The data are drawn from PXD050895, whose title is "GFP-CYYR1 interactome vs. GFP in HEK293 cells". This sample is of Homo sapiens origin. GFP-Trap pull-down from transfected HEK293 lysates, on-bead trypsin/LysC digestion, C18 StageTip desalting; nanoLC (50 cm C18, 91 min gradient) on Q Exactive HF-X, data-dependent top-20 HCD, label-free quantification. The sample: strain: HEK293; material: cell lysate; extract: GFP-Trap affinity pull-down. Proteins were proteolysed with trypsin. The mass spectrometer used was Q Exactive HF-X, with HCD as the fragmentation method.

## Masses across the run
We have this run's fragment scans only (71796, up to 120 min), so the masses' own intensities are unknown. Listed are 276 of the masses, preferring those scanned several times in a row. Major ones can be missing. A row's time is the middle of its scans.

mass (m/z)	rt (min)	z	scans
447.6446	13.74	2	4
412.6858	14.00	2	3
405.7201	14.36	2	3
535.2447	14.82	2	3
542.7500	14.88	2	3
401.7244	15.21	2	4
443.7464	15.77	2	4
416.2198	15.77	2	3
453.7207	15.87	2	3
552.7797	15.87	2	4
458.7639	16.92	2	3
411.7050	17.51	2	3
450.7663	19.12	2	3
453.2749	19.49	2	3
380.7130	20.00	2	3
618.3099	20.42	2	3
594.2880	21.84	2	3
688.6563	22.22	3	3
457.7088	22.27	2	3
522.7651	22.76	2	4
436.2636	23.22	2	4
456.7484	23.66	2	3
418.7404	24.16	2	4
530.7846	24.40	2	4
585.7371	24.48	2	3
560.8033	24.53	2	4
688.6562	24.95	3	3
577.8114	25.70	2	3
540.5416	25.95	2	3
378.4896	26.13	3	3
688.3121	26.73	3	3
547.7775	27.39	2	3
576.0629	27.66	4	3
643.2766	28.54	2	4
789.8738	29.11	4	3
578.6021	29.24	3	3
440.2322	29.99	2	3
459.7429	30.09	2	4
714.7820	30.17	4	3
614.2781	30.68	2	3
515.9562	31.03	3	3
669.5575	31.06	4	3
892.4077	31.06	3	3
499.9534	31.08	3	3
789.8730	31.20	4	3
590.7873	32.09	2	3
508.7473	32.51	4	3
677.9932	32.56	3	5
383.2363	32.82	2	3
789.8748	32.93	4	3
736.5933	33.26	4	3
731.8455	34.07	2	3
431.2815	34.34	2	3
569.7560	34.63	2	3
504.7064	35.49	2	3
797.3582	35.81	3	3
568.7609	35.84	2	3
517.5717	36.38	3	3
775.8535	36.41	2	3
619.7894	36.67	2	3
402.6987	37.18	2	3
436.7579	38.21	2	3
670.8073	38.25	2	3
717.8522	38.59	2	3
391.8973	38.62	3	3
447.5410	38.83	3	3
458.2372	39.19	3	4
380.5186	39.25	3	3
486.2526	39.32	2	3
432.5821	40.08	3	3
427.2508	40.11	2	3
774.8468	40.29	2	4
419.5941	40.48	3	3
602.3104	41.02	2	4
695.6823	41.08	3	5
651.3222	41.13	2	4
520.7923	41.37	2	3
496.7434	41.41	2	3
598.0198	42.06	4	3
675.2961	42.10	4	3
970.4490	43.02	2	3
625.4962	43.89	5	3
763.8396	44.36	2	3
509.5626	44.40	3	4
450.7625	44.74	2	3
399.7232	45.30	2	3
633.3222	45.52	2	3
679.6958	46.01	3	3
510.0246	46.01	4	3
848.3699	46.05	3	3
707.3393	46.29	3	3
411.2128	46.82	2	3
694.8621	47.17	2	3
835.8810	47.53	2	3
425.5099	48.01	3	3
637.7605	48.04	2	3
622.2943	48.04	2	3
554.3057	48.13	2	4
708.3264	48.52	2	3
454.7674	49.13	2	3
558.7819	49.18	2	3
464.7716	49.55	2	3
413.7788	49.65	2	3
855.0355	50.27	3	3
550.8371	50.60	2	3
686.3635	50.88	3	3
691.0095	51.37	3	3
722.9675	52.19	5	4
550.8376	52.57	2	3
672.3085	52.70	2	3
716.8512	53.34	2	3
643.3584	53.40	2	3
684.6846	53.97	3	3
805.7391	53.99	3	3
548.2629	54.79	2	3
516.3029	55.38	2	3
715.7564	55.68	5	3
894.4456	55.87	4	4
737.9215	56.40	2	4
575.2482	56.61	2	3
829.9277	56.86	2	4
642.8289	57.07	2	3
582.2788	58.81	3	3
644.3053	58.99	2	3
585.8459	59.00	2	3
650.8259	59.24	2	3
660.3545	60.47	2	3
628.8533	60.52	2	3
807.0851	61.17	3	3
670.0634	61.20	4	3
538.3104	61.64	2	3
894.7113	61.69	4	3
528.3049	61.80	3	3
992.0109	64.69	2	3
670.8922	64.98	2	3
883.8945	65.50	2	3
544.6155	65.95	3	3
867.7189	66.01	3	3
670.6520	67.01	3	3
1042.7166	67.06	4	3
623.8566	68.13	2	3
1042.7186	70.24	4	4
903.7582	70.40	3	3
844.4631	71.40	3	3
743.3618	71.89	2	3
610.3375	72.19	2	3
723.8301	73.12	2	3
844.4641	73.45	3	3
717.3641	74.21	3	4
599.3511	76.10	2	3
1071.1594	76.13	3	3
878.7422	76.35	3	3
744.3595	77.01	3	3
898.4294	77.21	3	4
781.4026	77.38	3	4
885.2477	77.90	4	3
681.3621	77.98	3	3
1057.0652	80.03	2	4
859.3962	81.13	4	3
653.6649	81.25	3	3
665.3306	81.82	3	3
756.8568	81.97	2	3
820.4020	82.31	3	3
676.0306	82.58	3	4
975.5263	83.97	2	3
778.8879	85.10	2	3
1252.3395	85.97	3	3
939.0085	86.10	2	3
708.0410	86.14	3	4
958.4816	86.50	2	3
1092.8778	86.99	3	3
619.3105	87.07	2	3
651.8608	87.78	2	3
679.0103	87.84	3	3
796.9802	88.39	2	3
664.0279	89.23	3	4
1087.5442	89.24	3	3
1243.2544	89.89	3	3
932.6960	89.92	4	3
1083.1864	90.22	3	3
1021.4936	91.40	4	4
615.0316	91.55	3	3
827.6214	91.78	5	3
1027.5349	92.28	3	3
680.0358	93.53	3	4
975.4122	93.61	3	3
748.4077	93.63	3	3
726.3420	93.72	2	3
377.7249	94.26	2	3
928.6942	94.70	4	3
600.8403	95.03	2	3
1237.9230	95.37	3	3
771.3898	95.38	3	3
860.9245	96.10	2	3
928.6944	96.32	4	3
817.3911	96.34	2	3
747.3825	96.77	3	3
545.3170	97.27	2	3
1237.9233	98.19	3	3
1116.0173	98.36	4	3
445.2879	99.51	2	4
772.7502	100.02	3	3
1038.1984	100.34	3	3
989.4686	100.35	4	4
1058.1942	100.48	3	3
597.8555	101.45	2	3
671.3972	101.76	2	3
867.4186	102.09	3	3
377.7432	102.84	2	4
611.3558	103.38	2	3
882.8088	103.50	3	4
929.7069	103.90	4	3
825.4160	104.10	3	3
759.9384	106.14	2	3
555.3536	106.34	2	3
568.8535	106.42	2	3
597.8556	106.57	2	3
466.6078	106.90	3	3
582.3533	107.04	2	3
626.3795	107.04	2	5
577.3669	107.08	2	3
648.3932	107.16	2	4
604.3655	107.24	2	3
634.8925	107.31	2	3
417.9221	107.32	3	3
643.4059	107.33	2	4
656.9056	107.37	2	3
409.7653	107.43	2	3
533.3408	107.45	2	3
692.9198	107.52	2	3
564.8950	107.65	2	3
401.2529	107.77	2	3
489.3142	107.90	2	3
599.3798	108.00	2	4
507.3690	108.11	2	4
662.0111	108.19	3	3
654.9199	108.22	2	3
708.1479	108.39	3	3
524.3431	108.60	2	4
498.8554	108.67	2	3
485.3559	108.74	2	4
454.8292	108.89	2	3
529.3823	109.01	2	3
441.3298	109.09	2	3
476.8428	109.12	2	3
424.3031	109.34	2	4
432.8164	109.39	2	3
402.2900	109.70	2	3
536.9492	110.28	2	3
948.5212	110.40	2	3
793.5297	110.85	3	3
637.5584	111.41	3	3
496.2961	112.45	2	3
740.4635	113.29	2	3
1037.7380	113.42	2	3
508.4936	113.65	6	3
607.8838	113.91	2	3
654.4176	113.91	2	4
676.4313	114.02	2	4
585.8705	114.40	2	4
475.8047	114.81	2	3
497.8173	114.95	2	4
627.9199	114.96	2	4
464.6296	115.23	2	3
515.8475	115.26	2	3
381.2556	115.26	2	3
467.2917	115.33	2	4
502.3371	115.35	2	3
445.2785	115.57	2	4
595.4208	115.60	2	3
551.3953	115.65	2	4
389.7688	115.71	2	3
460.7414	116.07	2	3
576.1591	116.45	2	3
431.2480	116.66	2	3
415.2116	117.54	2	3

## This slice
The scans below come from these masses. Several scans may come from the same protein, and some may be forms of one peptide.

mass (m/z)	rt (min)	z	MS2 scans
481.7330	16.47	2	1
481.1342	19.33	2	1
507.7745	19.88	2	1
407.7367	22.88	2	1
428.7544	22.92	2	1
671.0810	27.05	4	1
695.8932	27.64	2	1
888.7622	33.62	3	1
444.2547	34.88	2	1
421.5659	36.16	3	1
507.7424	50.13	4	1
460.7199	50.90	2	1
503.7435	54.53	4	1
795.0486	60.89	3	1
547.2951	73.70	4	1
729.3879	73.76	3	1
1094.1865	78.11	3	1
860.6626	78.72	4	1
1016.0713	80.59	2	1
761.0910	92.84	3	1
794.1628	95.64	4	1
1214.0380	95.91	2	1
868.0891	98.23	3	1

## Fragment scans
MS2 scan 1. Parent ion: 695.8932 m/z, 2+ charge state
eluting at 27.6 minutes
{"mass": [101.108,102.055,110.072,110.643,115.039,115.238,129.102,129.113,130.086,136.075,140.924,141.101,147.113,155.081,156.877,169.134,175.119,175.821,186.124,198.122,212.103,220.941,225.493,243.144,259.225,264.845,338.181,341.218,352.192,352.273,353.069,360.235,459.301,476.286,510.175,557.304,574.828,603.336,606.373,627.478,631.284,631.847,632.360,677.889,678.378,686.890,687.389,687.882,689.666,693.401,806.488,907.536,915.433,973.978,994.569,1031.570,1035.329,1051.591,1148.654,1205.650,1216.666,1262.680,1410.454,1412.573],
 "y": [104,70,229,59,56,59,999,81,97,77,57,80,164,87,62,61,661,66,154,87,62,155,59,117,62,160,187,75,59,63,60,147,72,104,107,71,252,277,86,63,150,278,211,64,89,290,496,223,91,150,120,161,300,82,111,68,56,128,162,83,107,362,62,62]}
Labelled peaks:
| m/z | ion |
|---|---|
| 175.119 | y1+ |
| 687.389 | precursor-NH3++ |
| 1262.680 | y13+ |
| 686.890 | precursor-H2O++ |
| 631.847 | y13++ |
| 603.336 | y12++ |
| 574.828 | y11++ |
| 1148.654 | y11+ |
| 907.536 | y8+ |
| 186.124 | b2+ |
| 693.401 | y6+ |
| 360.235 | y3+ |
| 1051.591 | y10+ |
| 806.488 | y7+ |
| 243.144 | b3+ |
| 994.569 | y9+ |
| 1216.666 | b13+ |
| 101.108 | a1+ |
| 155.081 | internal GP |
| 606.373 | y5+ |
| 1205.650 | y12+ |
| 129.113 | immonium R |
| 459.301 | y4+ |
| 212.103 | internal GGP |
Putative peptide: KGGPGSTLSFVGKR
Confidence in the match: secure
Could also be: -

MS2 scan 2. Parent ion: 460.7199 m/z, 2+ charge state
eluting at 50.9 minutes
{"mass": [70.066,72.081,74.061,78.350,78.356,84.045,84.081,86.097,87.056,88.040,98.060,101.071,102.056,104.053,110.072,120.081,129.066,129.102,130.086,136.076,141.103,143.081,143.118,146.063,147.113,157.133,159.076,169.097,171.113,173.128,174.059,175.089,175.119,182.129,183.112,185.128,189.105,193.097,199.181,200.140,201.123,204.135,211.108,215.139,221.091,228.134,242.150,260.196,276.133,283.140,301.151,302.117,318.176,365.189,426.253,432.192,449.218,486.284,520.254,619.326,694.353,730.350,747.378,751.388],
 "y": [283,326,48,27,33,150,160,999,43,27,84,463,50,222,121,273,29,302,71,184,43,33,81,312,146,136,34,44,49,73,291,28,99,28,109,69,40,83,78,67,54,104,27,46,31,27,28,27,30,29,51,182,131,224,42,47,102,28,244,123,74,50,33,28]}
Labelled peaks:
| m/z | ion |
|---|---|
| 101.071 | immonium Q |
| 72.081 | immonium V |
| 146.063 | a1+ |
| 129.102 | y1-H2O+ |
| 174.059 | b1+ |
| 520.254 | y5+ |
| 104.053 | immonium M |
| 302.117 | b2+ |
| 84.081 | immonium K-NH3 |
| 84.045 | immonium Q-NH3 |
| 147.113 | y1+ |
| 318.176 | y3+ |
| 619.326 | y6+ |
| 204.135 | y2+ |
| 449.218 | y4+ |
| 130.086 | y1-NH3+ |
| 301.151 | y3-NH3+ |
| 730.350 | y7-NH3+ |
| 432.192 | y4-NH3+ |
| 87.056 | immonium N |
| 747.378 | y7+ |
Putative peptide: [Acetyl]-MQVAMNGK
Confidence in the match: secure
Could also be: -

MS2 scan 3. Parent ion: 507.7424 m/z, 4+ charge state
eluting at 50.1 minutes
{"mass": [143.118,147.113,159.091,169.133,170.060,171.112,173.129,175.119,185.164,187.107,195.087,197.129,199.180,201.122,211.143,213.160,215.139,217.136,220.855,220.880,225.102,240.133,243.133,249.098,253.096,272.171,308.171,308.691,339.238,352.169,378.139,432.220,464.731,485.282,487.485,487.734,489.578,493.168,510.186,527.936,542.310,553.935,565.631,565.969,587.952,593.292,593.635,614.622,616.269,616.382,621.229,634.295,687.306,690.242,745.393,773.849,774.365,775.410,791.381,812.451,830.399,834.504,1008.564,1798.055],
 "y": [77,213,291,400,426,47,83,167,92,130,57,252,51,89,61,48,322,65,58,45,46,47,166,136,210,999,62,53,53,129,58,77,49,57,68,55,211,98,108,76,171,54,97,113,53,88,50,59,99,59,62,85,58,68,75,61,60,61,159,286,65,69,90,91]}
Labelled peaks:
| m/z | ion |
|---|---|
| 159.091 | immonium W |
| 147.113 | y1+ |
| 489.578 | y12+++ |
| 791.381 | y13++ |
| 201.122 | y2-NH3+ |
| 616.382 | y5+ |
| 614.622 | y15+++ |
| 308.691 | y5++ |
Putative peptide: WM[Oxidation]IDSRDDFTEERLAK
Confidence in the match: probable
Could also be: -

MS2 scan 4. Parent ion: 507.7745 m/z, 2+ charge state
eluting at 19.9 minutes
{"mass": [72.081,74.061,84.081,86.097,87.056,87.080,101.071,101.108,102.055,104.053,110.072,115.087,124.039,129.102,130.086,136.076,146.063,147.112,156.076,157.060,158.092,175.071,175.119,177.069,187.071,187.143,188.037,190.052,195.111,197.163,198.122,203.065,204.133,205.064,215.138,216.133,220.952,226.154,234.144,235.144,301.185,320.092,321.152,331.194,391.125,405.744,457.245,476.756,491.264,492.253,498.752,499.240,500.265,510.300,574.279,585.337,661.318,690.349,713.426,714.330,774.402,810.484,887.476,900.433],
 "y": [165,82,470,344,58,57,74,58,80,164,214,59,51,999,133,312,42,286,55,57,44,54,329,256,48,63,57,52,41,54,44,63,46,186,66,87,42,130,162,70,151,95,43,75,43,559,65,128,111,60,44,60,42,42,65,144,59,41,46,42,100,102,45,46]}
Labelled peaks:
| m/z | ion |
|---|---|
| 129.102 | y1-H2O+ |
| 405.744 | y8++ |
| 84.081 | immonium K-NH3 |
| 86.097 | immonium L/I |
| 147.112 | y1+ |
| 177.069 | a2+ |
| 205.064 | b2+ |
| 301.185 | y3+ |
| 585.337 | y6+ |
| 130.086 | y1-NH3+ |
| 810.484 | y8+ |
| 74.061 | a1+ |
| 457.245 | y9++ |
| 87.056 | immonium N |
| 101.108 | immonium K |
| 204.133 | y2+ |
| 713.426 | y7+ |
| 510.300 | internal PKGLN |
Putative peptide: TCPKGLNPGK
Confidence in the match: secure
Could also be: -
Probably co-isolated: KLLSPSNEK/2 at m/z 508.29, with y5+ 574.279, y6+ 661.318, y7+ 774.402, y8+ 887.476

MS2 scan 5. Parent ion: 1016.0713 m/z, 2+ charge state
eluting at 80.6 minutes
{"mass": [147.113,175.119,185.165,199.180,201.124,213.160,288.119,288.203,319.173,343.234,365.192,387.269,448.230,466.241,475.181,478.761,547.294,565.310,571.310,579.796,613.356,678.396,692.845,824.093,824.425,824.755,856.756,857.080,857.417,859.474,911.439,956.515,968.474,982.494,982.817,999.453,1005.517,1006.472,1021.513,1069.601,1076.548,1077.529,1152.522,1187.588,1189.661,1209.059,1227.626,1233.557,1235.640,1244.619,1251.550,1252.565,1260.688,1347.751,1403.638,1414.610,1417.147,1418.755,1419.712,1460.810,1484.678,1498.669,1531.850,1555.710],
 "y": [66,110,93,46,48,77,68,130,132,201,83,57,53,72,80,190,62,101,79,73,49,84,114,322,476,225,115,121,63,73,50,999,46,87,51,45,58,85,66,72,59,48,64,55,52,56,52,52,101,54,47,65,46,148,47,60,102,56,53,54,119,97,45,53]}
Labelled peaks:
| m/z | ion |
|---|---|
| 343.234 | y3+ |
| 1347.751 | y12+ |
| 185.165 | a2+ |
| 571.310 | b6+ |
| 213.160 | b2+ |
| 147.113 | y1+ |
| 1460.810 | y13+ |
| 1189.661 | y10+ |
| 1531.850 | y14+ |
Putative peptide: VLSEAAISASLEKFEIPVK
Confidence in the match: probable
Could also be: -

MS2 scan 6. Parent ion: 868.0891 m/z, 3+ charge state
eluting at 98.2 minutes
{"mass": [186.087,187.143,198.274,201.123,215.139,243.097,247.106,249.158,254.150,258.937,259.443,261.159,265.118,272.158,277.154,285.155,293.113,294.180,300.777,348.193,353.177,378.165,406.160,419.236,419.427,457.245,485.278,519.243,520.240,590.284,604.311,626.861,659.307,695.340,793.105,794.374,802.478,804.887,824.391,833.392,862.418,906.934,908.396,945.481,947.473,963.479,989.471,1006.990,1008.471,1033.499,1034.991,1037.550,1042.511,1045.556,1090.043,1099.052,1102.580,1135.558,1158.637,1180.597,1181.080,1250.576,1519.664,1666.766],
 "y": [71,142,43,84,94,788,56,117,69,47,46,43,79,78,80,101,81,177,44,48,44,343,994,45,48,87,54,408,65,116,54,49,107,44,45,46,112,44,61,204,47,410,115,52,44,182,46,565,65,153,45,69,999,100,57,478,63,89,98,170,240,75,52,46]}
Labelled peaks:
| m/z | ion |
|---|---|
| 1042.511 | y18++ |
| 406.160 | b3+ |
| 243.097 | b2+ |
| 1006.990 | y17++ |
| 1099.052 | y19++ |
| 906.934 | y15++ |
| 519.243 | b4+ |
| 378.165 | a3+ |
| 833.392 | y14++ |
| 963.479 | y16++ |
| 294.180 | y2+ |
| 1033.499 | y18-H2O++ |
| 590.284 | b5+ |
| 908.396 | y7+ |
| 659.307 | b6-H2O+ |
| 1135.558 | y9+ |
| 457.245 | y3+ |
| 201.123 | internal SI |
| 293.113 | internal EY |
| 277.154 | y2-NH3+ |
| 265.118 | internal EY-CO |
| 272.158 | internal LAS |
| 1250.576 | y10+ |
| 254.150 | internal LAS-H2O |
| 824.391 | y14-H2O++ |
| 1090.043 | y19-H2O++ |
| 604.311 | y4+ |
| 348.193 | internal YLA |
| 862.418 | precursor-NH3+++ |
| 804.887 | y13++ |
| 261.159 | internal IF |
Putative peptide: [Acetyl]-AEYLASIFGTEKDKVNCSFYFK
Confidence in the match: secure
Could also be: -

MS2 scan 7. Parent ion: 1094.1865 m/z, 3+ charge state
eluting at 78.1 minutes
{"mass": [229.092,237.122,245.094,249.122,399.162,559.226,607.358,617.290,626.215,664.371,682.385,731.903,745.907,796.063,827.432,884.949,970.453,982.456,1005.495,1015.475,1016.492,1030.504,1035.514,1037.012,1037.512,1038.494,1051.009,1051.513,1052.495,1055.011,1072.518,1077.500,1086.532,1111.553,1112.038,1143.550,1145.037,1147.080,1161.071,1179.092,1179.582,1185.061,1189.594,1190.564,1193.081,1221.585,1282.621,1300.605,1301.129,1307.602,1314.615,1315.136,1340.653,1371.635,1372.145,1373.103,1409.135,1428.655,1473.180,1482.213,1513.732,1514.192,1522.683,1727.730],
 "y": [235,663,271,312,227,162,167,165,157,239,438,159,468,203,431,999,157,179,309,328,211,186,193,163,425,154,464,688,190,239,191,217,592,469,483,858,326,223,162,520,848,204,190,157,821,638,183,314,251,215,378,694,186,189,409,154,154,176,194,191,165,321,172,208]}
Labelled peaks:
| m/z | ion |
|---|---|
| 884.949 | b14++ |
| 1143.550 | b19++ |
| 1193.081 | b20++ |
| 1051.513 | b17++ iso1 |
| 237.122 | y2+ |
| 1221.585 | b21++ |
| 1086.532 | b18++ |
| 745.907 | b12++ |
| 1051.009 | b17++ |
| 682.385 | b6+ |
| 827.432 | b13++ |
| 1372.145 | b23++ iso1 |
| 1314.615 | b22++ |
| 1015.475 | b16++ |
| 1514.192 | b26-NH3++ |
| 249.122 | internal TF |
| 664.371 | b11++ |
| 229.092 | internal NN |
| 1077.500 | b18-H2O++ |
| 1371.635 | b23++ |
| 1428.655 | b24++ |
| 1522.683 | b26++ |
| 607.358 | b10++ |
| 1513.732 | b26-H2O++ |
Putative peptide: LRISPDRVYINYYDM[Oxidation]NAANVGWNNSTFA
Confidence in the match: secure
Could also be: -

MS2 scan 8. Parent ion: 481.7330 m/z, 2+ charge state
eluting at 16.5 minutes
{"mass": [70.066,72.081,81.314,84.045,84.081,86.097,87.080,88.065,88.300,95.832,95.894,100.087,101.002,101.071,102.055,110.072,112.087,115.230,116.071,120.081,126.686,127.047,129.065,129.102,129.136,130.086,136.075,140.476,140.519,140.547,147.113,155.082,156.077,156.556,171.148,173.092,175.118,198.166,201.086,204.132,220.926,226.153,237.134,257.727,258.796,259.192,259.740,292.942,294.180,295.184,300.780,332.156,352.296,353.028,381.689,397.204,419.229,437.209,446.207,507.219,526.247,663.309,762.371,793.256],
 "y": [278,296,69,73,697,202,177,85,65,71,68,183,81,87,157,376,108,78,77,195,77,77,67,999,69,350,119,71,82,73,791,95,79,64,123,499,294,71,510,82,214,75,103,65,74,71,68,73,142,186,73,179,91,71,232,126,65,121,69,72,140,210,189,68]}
Labelled peaks:
| m/z | ion |
|---|---|
| 129.102 | y1-H2O+ |
| 147.113 | y1+ |
| 84.081 | immonium K-NH3 |
| 201.086 | b2+ |
| 173.092 | a2+ |
| 110.072 | immonium H |
| 130.086 | y1-NH3+ |
| 72.081 | immonium V |
| 381.689 | y6++ |
| 663.309 | y5+ |
| 762.371 | y6+ |
| 332.156 | y5++ |
| 102.055 | immonium E |
| 526.247 | y4+ |
| 397.204 | y3+ |
| 437.209 | b4+ |
| 136.075 | immonium Y |
| 84.045 | immonium E-H2O |
| 446.207 | y7++ |
Putative peptide: AEVHESYK
Confidence in the match: secure
Could also be: -

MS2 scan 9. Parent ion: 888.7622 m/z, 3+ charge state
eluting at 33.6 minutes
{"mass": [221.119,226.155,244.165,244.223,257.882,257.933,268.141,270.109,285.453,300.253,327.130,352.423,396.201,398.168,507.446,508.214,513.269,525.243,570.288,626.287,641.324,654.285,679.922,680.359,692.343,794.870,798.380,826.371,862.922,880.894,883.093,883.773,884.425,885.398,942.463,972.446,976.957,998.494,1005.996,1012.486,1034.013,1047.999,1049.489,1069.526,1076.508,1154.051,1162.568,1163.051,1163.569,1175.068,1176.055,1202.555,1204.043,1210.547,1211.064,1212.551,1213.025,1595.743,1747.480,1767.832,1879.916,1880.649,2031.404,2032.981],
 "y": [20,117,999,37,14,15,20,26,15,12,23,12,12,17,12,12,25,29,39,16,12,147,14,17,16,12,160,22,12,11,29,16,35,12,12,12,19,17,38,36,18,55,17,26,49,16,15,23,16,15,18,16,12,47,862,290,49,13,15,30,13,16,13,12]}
Labelled peaks:
| m/z | ion |
|---|---|
| 244.165 | y2+ |
| 1211.064 | b24++ |
| 798.380 | b14++ |
| 654.285 | b5+ |
| 226.155 | y2-H2O+ |
| 1047.999 | b20++ |
| 1076.508 | b21++ |
| 1210.547 | b11-NH3+ |
| 570.288 | y6+ |
| 1005.996 | y21++ |
| 1012.486 | b19++ |
| 883.093 | precursor-NH3+++ |
| 525.243 | b4+ |
| 270.109 | internal PGD |
| 1069.526 | y12+ |
| 513.269 | y5+ |
| 327.130 | internal GPGD |
| 268.141 | b2+ |
| 976.957 | b18++ |
| 626.287 | a5+ |
| 1202.555 | b24-NH3++ |
| 692.343 | b12++ |
| 1595.743 | b14+ |
| 508.214 | b4-NH3+ |
| 641.324 | y7+ |
| 396.201 | b3+ |
Putative peptide: [Gln->pyro-Glu]-QRQEEPPPGPQRPDQSAAAAGPGDPK
Confidence in the match: probable
Could also be: -

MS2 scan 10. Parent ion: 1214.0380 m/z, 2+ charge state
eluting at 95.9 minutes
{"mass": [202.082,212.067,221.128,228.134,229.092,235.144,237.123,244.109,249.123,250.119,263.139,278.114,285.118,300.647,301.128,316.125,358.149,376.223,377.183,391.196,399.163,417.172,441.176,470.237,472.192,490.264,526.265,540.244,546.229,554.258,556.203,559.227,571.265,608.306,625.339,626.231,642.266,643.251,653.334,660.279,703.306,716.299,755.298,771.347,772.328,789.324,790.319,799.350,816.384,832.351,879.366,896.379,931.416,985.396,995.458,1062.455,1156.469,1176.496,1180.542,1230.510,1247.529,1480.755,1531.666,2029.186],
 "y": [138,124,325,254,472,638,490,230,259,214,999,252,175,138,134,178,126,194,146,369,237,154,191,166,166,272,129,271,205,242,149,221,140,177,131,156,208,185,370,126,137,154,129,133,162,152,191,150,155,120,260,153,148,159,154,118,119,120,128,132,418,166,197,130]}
Labelled peaks:
| m/z | ion |
|---|---|
| 263.139 | b2+ |
| 235.144 | a2+ |
| 237.123 | y2+ |
| 1247.529 | b10+ |
| 653.334 | b5+ |
| 391.196 | internal YIN |
| 490.264 | b4+ |
| 879.366 | y8-NH3+ |
| 554.258 | internal YINY |
| 1531.666 | b13+ |
| 376.223 | b3+ |
| 441.176 | internal NYY |
| 316.125 | internal NNS |
| 472.192 | internal GWNN |
| 816.384 | b6+ |
| 995.458 | y9+ |
| 417.172 | internal NNST |
| 896.379 | y8+ |
| 556.203 | internal NYYD |
| 931.416 | b7+ |
| 1230.510 | b10-NH3+ |
| 1180.542 | y11+ |
| 358.149 | internal GWN |
| 1176.496 | b9+ |
| 1062.455 | b8+ |
Putative peptide: VYINYYDMNAANVGWNNSTFA
Confidence in the match: secure
Could also be: -

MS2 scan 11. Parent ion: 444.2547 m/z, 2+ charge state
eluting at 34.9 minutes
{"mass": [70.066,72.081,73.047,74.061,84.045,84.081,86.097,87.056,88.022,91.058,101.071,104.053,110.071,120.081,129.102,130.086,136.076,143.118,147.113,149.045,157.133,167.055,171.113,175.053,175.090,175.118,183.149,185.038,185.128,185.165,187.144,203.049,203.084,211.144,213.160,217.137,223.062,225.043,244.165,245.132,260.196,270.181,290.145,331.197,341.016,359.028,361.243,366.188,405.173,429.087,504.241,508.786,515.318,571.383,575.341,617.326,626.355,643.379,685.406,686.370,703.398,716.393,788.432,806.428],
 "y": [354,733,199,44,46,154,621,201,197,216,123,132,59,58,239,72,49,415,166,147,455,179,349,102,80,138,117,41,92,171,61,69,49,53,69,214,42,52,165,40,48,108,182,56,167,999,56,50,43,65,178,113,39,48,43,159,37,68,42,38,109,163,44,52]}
Labelled peaks:
| m/z | ion |
|---|---|
| 86.097 | immonium L/I |
| 70.066 | immonium P |
| 129.102 | y1-H2O+ |
| 217.137 | a2+ |
| 147.113 | y1+ |
| 244.165 | y2+ |
| 84.081 | immonium K-NH3 |
| 104.053 | immonium M |
| 101.071 | immonium Q |
| 130.086 | y1-NH3+ |
| 643.379 | y6+ |
| 331.197 | y3+ |
| 84.045 | immonium Q-NH3 |
| 245.132 | b2+ |
| 515.318 | y5+ |
| 626.355 | y6-NH3+ |
Putative peptide: MLQAISPK
Confidence in the match: favoured
Could also be: MLQALSPK - outside chance

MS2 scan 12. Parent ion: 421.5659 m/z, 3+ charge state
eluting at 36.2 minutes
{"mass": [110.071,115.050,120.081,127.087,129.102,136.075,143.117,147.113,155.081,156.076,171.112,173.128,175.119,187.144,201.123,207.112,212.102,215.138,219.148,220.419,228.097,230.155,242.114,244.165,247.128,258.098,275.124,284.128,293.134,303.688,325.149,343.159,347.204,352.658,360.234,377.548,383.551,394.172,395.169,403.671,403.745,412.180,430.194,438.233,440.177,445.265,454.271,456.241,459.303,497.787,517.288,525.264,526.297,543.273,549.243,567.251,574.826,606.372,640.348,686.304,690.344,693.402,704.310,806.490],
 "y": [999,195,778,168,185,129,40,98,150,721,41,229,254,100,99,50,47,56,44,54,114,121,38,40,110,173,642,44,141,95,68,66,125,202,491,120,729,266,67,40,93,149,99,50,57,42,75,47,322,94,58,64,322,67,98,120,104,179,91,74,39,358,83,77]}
Against scan 1, the neutral mass is about 128.10 Da lighter. The peaks in common include scan 1's y1+, y3+, y4+, y5+, y6+, y7+ and y11++. Moved by the same mass: scan 1's b3+ to 115.050 (b2+ here).
Labelled peaks:
| m/z | ion |
|---|---|
| 120.081 | immonium F |
| 383.551 | y11+++ |
| 360.234 | y3+ |
| 693.402 | y6+ |
| 459.303 | y4+ |
| 526.297 | y10++ |
| 175.119 | y1+ |
| 115.050 | b2+ |
| 606.372 | y5+ |
| 347.204 | y6++ |
| 230.155 | y4++ |
| 574.826 | y11++ |
| 303.688 | y5++ |
| 497.787 | y9++ |
| 403.745 | y7++ |
| 806.490 | y7+ |
| 454.271 | y8++ |
| 543.273 | internal PGSTLS |
| 343.159 | internal PGST |
| 517.288 | y10-H2O++ |
| 456.241 | internal PGSTL |
| 212.102 | b3+ |
| 445.265 | y8-H2O++ |
| 242.114 | internal PGS |
Putative peptide: GGPGSTLSFVGKR
Confidence in the match: secure
Could also be: -

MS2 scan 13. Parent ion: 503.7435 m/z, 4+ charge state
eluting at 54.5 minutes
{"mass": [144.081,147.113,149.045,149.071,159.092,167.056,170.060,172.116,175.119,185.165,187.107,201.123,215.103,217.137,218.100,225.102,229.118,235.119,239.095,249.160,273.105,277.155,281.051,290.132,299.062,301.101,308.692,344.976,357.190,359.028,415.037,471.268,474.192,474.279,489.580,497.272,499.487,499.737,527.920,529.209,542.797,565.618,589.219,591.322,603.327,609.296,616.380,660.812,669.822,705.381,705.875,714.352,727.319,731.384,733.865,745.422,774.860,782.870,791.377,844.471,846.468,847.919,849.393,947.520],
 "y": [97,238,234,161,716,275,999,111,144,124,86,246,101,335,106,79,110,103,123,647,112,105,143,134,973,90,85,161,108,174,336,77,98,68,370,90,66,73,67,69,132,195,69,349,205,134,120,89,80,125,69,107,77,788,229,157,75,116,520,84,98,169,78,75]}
Relative to scan 3, this peptide measures about 16.00 Da lighter. Shared peaks include scan 3's y1+, y5+, y5++, y12+++ and y13++. Moved by the same mass, divided by the ion's charge: scan 3's y15+++ to 609.296.
Labelled peaks:
| m/z | ion |
|---|---|
| 159.092 | immonium W |
| 791.377 | y13++ |
| 489.580 | y12+++ |
| 201.123 | y2-NH3+ |
| 147.113 | y1+ |
| 733.865 | y12++ |
| 565.618 | y14+++ |
| 847.919 | y14++ |
| 745.422 | y6+ |
| 609.296 | y15+++ |
| 290.132 | a2+ |
| 616.380 | y5+ |
| 782.870 | y13-NH3++ |
| 474.192 | internal DSRD |
| 846.468 | y7+ |
| 497.272 | y8++ |
| 308.692 | y5++ |
| 499.737 | precursor-NH3++++ iso1 |
| 527.920 | y13+++ |
| 499.487 | precursor-NH3++++ |
Putative peptide: WMIDSRDDFTEERLAK
Confidence in the match: secure
Could also be: -
Probably co-isolated: YIQELWR/2 at m/z 504.27, with y1+ 175.119, b2+ 277.155, y3+ 474.279, y4+ 603.327, y5+ 731.384, y6+ 844.471

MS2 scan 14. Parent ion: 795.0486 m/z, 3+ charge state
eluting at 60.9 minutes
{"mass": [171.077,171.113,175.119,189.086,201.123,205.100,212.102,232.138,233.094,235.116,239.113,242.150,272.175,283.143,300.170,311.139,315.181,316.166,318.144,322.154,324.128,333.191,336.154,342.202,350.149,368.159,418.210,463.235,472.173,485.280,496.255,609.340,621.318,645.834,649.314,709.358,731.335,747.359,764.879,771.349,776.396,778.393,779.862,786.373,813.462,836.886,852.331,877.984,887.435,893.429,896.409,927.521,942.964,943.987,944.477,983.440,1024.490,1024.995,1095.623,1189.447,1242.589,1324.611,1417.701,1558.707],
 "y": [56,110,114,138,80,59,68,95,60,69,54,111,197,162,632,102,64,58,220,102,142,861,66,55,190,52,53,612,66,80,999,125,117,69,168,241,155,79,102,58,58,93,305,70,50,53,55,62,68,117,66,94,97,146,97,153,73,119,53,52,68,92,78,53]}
Labelled peaks:
| m/z | ion |
|---|---|
| 779.862 | y13++ |
| 318.144 | b3-H2O+ |
| 731.335 | y12++ |
| 983.440 | y8+ |
| 189.086 | b2+ |
| 1024.995 | y17++ iso1 |
| 893.429 | y15++ |
| 175.119 | y1+ |
| 942.964 | y16++ |
| 1324.611 | y11+ |
| 1024.490 | y17++ |
| 896.409 | y7+ |
| 336.154 | b3+ |
| 771.349 | y13-NH3++ |
| 171.077 | b2-H2O+ |
| 836.886 | y14++ |
| 1558.707 | y13+ |
Putative peptide: STFYVLNPHNNLSSTEEQFR
Confidence in the match: secure
Could also be: -

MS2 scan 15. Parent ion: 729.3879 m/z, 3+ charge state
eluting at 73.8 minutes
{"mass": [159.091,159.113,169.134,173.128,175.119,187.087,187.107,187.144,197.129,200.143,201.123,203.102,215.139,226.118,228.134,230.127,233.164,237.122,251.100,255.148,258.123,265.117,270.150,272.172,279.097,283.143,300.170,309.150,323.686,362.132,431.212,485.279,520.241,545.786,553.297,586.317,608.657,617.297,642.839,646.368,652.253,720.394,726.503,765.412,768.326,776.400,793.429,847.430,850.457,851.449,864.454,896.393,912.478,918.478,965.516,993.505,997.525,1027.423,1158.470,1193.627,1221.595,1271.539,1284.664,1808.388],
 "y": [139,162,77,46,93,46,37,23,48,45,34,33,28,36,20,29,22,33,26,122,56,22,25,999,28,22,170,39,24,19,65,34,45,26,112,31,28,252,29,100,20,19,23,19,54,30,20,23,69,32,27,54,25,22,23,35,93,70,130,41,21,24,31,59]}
Labelled peaks:
| m/z | ion |
|---|---|
| 159.091 | immonium W |
| 646.368 | y5+ |
| 175.119 | y1+ |
| 997.525 | y8+ |
| 850.457 | y7+ |
| 258.123 | b2+ |
| 1193.627 | y10+ |
| 993.505 | b8+ |
| 586.317 | b10-H2O++ |
| 776.400 | y6-NH3+ |
| 230.127 | a2+ |
| 545.786 | b9++ |
| 323.686 | y5++ |
| 965.516 | a8+ |
| 847.430 | b7-NH3+ |
| 793.429 | y6+ |
| 765.412 | b6+ |
Putative peptide: AWLKEHVEPVFGFPQFVR
Confidence in the match: secure
Could also be: -

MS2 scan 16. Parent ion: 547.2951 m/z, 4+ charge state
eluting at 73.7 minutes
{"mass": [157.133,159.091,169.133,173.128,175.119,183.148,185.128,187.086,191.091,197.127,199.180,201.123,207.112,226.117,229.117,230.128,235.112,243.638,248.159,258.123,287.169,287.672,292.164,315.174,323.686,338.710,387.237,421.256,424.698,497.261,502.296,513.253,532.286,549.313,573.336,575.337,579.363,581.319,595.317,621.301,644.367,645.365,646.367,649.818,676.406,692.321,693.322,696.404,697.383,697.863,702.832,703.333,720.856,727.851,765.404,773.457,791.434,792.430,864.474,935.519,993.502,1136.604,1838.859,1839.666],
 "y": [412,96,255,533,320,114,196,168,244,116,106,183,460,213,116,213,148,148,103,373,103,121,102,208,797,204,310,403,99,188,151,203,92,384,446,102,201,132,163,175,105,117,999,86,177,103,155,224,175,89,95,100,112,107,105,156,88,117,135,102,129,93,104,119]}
Same neutral mass as scan 15, at another charge and at about the same time. Recurring here: that scan's b2+, b6+, y1+, y5+ and y5++.
Labelled peaks:
| m/z | ion |
|---|---|
| 646.367 | y5+ |
| 323.686 | y5++ |
| 421.256 | y3+ |
| 549.313 | y4+ |
| 258.123 | b2+ |
| 175.119 | y1+ |
| 230.128 | a2+ |
| 315.174 | y5-NH3++ |
| 497.261 | b8++ |
| 595.317 | b10++ |
| 864.474 | b7+ |
| 765.404 | b6+ |
| 159.091 | immonium W |
| 532.286 | y4-NH3+ |
Putative peptide: AWLKEHVEPVFGFPQFVR
Confidence in the match: secure
Could also be: -

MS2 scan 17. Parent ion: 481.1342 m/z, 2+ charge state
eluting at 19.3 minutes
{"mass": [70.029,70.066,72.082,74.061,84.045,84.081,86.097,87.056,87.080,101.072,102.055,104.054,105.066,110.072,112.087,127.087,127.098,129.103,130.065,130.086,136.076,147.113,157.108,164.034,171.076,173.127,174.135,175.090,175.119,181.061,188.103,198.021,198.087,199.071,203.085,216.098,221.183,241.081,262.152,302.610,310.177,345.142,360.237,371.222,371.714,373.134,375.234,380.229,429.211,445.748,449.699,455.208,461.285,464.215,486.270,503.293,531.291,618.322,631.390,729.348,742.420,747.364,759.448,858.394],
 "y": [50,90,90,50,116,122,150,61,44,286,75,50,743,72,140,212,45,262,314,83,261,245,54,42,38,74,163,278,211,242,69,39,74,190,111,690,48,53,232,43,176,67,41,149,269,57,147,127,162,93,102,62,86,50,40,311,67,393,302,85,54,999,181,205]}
Labelled peaks: none made
Putative peptide: unidentified
A peptide near this m/z would explain some peaks: SQEDQLSR/2 at m/z 481.73, with y1+ 175.119, b2+ 216.098, y2+ 262.152, b3+ 345.142, y3+ 375.234, y4+ 503.293, y5+ 618.322, y6+ 747.364

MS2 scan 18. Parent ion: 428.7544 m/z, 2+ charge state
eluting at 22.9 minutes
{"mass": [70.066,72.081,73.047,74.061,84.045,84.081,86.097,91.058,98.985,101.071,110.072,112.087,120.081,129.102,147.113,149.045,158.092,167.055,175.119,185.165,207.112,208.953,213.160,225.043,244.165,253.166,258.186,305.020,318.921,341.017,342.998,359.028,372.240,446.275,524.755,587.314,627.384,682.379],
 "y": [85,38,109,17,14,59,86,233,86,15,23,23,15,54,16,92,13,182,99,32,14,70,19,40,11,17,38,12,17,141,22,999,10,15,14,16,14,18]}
Labelled peaks:
| m/z | ion |
|---|---|
| 175.119 | y1+ |
| 86.097 | immonium L/I |
| 70.066 | immonium P |
| 112.087 | immonium R-NH3 |
| 682.379 | b6+ |
| 253.166 | b2-NH3+ |
| 587.314 | y5+ |
| 158.092 | y1-NH3+ |
Putative peptide: LRISPDR
Confidence in the match: outside chance
Could also be: -

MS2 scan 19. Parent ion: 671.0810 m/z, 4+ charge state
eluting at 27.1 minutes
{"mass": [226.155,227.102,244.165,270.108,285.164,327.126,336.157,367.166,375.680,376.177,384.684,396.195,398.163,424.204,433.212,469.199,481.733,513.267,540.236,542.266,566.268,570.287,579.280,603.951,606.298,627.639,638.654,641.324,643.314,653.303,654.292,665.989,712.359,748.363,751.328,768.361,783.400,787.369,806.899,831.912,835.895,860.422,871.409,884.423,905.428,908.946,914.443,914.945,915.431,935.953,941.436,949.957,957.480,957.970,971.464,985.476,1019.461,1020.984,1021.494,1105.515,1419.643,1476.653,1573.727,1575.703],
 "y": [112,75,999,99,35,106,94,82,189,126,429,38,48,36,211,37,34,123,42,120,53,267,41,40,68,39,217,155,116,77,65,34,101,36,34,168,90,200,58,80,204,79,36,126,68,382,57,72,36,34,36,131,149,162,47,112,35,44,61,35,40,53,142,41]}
Relative to scan 9, this peptide measures about 17.03 Da heavier. Recurring here: scan 9's y2+, y5+, y6+ and y7+. Shifted by that mass, divided by the ion's charge: scan 9's b2+ to 285.164, b4+ to 542.266, b14++ to 806.899, b18++ to 985.476, b19++ to 1020.984.
Labelled peaks:
| m/z | ion |
|---|---|
| 244.165 | y2+ |
| 384.684 | b6++ |
| 908.946 | y19++ |
| 570.287 | y6+ |
| 638.654 | y20+++ |
| 433.212 | b7++ |
| 375.680 | b6-H2O++ |
| 768.361 | b6+ |
| 641.324 | y7+ |
| 957.480 | y20++ |
| 949.957 | b17++ |
| 376.177 | b6-NH3++ |
| 513.267 | y5+ |
| 542.266 | b4+ |
| 985.476 | b18++ |
| 226.155 | y2-H2O+ |
| 712.359 | y8+ |
| 270.108 | internal PGD |
| 336.157 | b5++ |
| 783.400 | y9+ |
| 831.912 | y17++ |
| 860.422 | y18++ |
| 653.303 | b5-H2O+ |
| 227.102 | internal EP |
| 914.945 | b16++ iso1 |
| 905.428 | b16-H2O++ |
| 606.298 | y19+++ |
| 654.292 | b5-NH3+ |
| 1021.494 | b19++ iso1 |
| 806.899 | b14++ |
| 914.443 | b16++ |
| 1020.984 | b19++ |
| 396.195 | b3-NH3+ |
| 941.436 | b17-NH3++ |
| 424.204 | b7-H2O++ |
| 285.164 | b2+ |
| 751.328 | b6-NH3+ |
| 481.733 | b8++ |
Putative peptide: QRQEEPPPGPQRPDQSAAAAGPGDPK
Confidence in the match: secure
Could also be: -

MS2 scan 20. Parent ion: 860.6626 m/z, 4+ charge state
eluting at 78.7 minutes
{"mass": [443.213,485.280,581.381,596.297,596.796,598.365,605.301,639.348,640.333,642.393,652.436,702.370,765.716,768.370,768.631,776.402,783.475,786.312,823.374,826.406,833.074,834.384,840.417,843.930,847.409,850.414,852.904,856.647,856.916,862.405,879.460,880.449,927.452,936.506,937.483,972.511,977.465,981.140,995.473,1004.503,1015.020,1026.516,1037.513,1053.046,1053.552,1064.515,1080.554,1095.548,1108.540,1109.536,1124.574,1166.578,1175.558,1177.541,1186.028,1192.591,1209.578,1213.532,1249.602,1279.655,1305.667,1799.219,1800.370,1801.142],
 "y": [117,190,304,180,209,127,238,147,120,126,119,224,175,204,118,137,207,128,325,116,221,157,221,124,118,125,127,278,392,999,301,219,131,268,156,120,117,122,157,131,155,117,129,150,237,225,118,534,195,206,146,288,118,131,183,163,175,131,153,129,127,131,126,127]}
Labelled peaks:
| m/z | ion |
|---|---|
| 1095.548 | y11+ |
| 1109.536 | b13-H2O+ |
| 927.452 | y9+ |
| 826.406 | y8+ |
Putative peptide: GGGPGEPGPPRAPYTGYSPYGSELPATAAFSAFGR
Confidence in the match: uncertain
Could also be: -

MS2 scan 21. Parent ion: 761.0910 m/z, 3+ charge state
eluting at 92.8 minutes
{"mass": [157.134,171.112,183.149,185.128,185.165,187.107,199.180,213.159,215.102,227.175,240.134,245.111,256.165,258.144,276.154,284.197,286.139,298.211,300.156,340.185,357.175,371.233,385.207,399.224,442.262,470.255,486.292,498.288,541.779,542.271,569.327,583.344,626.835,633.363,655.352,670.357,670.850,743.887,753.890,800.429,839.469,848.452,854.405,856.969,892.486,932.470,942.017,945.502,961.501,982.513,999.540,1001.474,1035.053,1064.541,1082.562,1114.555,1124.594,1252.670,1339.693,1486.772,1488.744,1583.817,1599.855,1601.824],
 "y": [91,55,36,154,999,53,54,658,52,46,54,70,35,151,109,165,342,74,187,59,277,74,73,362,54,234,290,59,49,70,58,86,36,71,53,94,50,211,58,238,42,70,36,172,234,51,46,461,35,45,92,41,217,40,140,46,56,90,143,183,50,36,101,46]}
Labelled peaks:
| m/z | ion |
|---|---|
| 185.165 | a2+ |
| 213.159 | b2+ |
| 945.502 | y8+ |
| 399.224 | b4+ |
| 286.139 | internal ADV |
| 486.292 | y4+ |
| 357.175 | internal ADVA |
| 800.429 | y14++ |
| 892.486 | y16++ |
| 1035.053 | y19++ |
| 743.887 | y13++ |
| 300.156 | internal LAD |
| 1486.772 | y13+ |
| 856.969 | y15++ |
| 284.197 | b3+ |
| 185.128 | internal LA |
| 258.144 | y2-H2O+ |
| 1339.693 | y12+ |
| 1082.562 | y9+ |
| 276.154 | y2+ |
| 1599.855 | y14+ |
| 670.357 | y12++ |
| 999.540 | y18++ |
| 157.134 | internal LA-CO |
| 1252.670 | y11+ |
| 371.233 | y3-H2O+ |
| 298.211 | internal AII |
| 633.363 | y5+ |
| 848.452 | y7+ |
| 340.185 | internal PIE |
| 498.288 | b5+ |
| 569.327 | b6+ |
| 171.112 | internal VA |
| 199.180 | internal II-CO |
| 187.107 | internal DV-CO |
| 215.102 | internal DV |
| 541.779 | y9++ |
| 227.175 | internal II |
| 942.017 | y17++ |
| 1064.541 | y9-H2O+ |
| 626.835 | y11++ |
Putative peptide: VLADVAIIFSGLHPTNFPIEK
Confidence in the match: secure
Could also be: -

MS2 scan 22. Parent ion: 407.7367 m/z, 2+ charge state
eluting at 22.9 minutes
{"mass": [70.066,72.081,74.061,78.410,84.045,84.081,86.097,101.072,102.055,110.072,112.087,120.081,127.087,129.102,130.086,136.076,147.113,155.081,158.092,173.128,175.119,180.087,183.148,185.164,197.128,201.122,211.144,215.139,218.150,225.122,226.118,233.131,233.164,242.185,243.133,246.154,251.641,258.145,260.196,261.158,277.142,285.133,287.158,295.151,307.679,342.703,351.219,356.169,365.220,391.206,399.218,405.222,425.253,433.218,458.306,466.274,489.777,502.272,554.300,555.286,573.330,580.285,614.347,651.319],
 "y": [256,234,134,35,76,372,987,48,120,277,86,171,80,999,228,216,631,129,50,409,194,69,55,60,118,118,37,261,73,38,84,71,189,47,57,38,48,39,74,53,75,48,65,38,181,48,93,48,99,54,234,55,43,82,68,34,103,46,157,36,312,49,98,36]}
Labelled peaks: none made
Putative peptide: unidentified

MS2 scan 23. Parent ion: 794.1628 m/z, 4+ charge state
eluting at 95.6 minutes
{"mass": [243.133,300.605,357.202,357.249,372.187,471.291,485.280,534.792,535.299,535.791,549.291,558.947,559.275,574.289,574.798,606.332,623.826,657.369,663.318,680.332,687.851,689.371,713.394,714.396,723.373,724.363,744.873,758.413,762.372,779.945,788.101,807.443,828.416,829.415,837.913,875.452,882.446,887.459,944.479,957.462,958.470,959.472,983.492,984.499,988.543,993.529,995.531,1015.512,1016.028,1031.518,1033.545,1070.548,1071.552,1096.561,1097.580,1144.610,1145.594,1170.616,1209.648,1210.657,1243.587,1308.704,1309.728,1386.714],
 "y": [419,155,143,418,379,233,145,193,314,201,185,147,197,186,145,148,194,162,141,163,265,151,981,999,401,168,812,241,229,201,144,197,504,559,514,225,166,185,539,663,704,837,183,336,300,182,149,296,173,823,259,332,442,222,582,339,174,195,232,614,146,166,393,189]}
Labelled peaks:
| m/z | ion |
|---|---|
| 1031.518 | y9+ |
| 744.873 | b13++ |
| 944.479 | y8+ |
| 837.913 | b14++ |
| 357.249 | y3+ |
| 723.373 | b6+ |
| 1015.512 | b17++ |
| 687.851 | b12++ |
| 758.413 | y6+ |
| 471.291 | y4+ |
| 623.826 | b11++ |
| 1386.714 | y12+ |
| 574.289 | b10++ |
| 887.459 | y7+ |
| 657.369 | y5+ |
| 558.947 | b14+++ |
Putative peptide: HVKETQPPETVQNWIELLSGETWNPLK
Confidence in the match: secure
Could also be: -

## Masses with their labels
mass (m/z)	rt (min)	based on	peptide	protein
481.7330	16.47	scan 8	AEVHESYK	ACOX1
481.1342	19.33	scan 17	not assigned	-
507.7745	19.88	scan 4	TCPKGLNPGK	SDHB
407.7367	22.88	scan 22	not assigned	-
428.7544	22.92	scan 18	LRISPDR (only a guess)	MIF, if the peptide is right
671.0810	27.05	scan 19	QRQEEPPPGPQRPDQSAAAAGPGDPK	TRIR
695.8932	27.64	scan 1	KGGPGSTLSFVGKR	TRIR
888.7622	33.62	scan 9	[Gln->pyro-Glu]-QRQEEPPPGPQRPDQSAAAAGPGDPK	TRIR
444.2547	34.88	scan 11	MLQAISPK (I or L uncertain)	PCYT1A (or a close relative)
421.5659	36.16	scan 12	GGPGSTLSFVGKR	TRIR
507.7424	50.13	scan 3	WM[Oxidation]IDSRDDFTEERLAK	SDHB
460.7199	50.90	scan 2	[Acetyl]-MQVAMNGK	DNPEP
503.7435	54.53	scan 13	WMIDSRDDFTEERLAK	SDHB
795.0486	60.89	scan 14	STFYVLNPHNNLSSTEEQFR	ESPL1
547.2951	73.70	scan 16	AWLKEHVEPVFGFPQFVR	RNASEH2A
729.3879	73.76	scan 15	AWLKEHVEPVFGFPQFVR	RNASEH2A
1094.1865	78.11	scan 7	LRISPDRVYINYYDM[Oxidation]NAANVGWNNSTFA	MIF
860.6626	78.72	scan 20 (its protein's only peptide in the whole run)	GGGPGEPGPPRAPYTGYSPYGSELPATAAFSAFGR (uncertain)	ZC3H12A, if the peptide is right (rests on one peptide)
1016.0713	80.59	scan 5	VLSEAAISASLEKFEIPVK	ACSL3
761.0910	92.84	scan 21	VLADVAIIFSGLHPTNFPIEK	CTDP1
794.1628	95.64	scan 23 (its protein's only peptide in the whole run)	HVKETQPPETVQNWIELLSGETWNPLK	GOLPH3 (rests on one peptide)
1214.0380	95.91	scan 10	VYINYYDMNAANVGWNNSTFA	MIF
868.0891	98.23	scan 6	[Acetyl]-AEYLASIFGTEKDKVNCSFYFK	U2AF1 (or a close relative)

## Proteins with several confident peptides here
- Scans 1, 9, 12 and 19: 3 peptides of Telomerase RNA component interacting RNase (TRIR, Q9BQ61). These scans cover residues 79-104 and 106-119 of its 176 residues.
- Scans 3, 4 and 13: 2 peptides of Succinate dehydrogenase [ubiquinone] iron-sulfur subunit, mitochondrial (SDHB, P21912). These scans cover residues 218-233 and 252-261 of its 280 residues.
- Scans 7 and 10: 2 peptides of Macrophage migration inhibitory factor (MIF, P14174). These scans cover residues 88-115 of its 115 residues. Scan 18 may belong here too.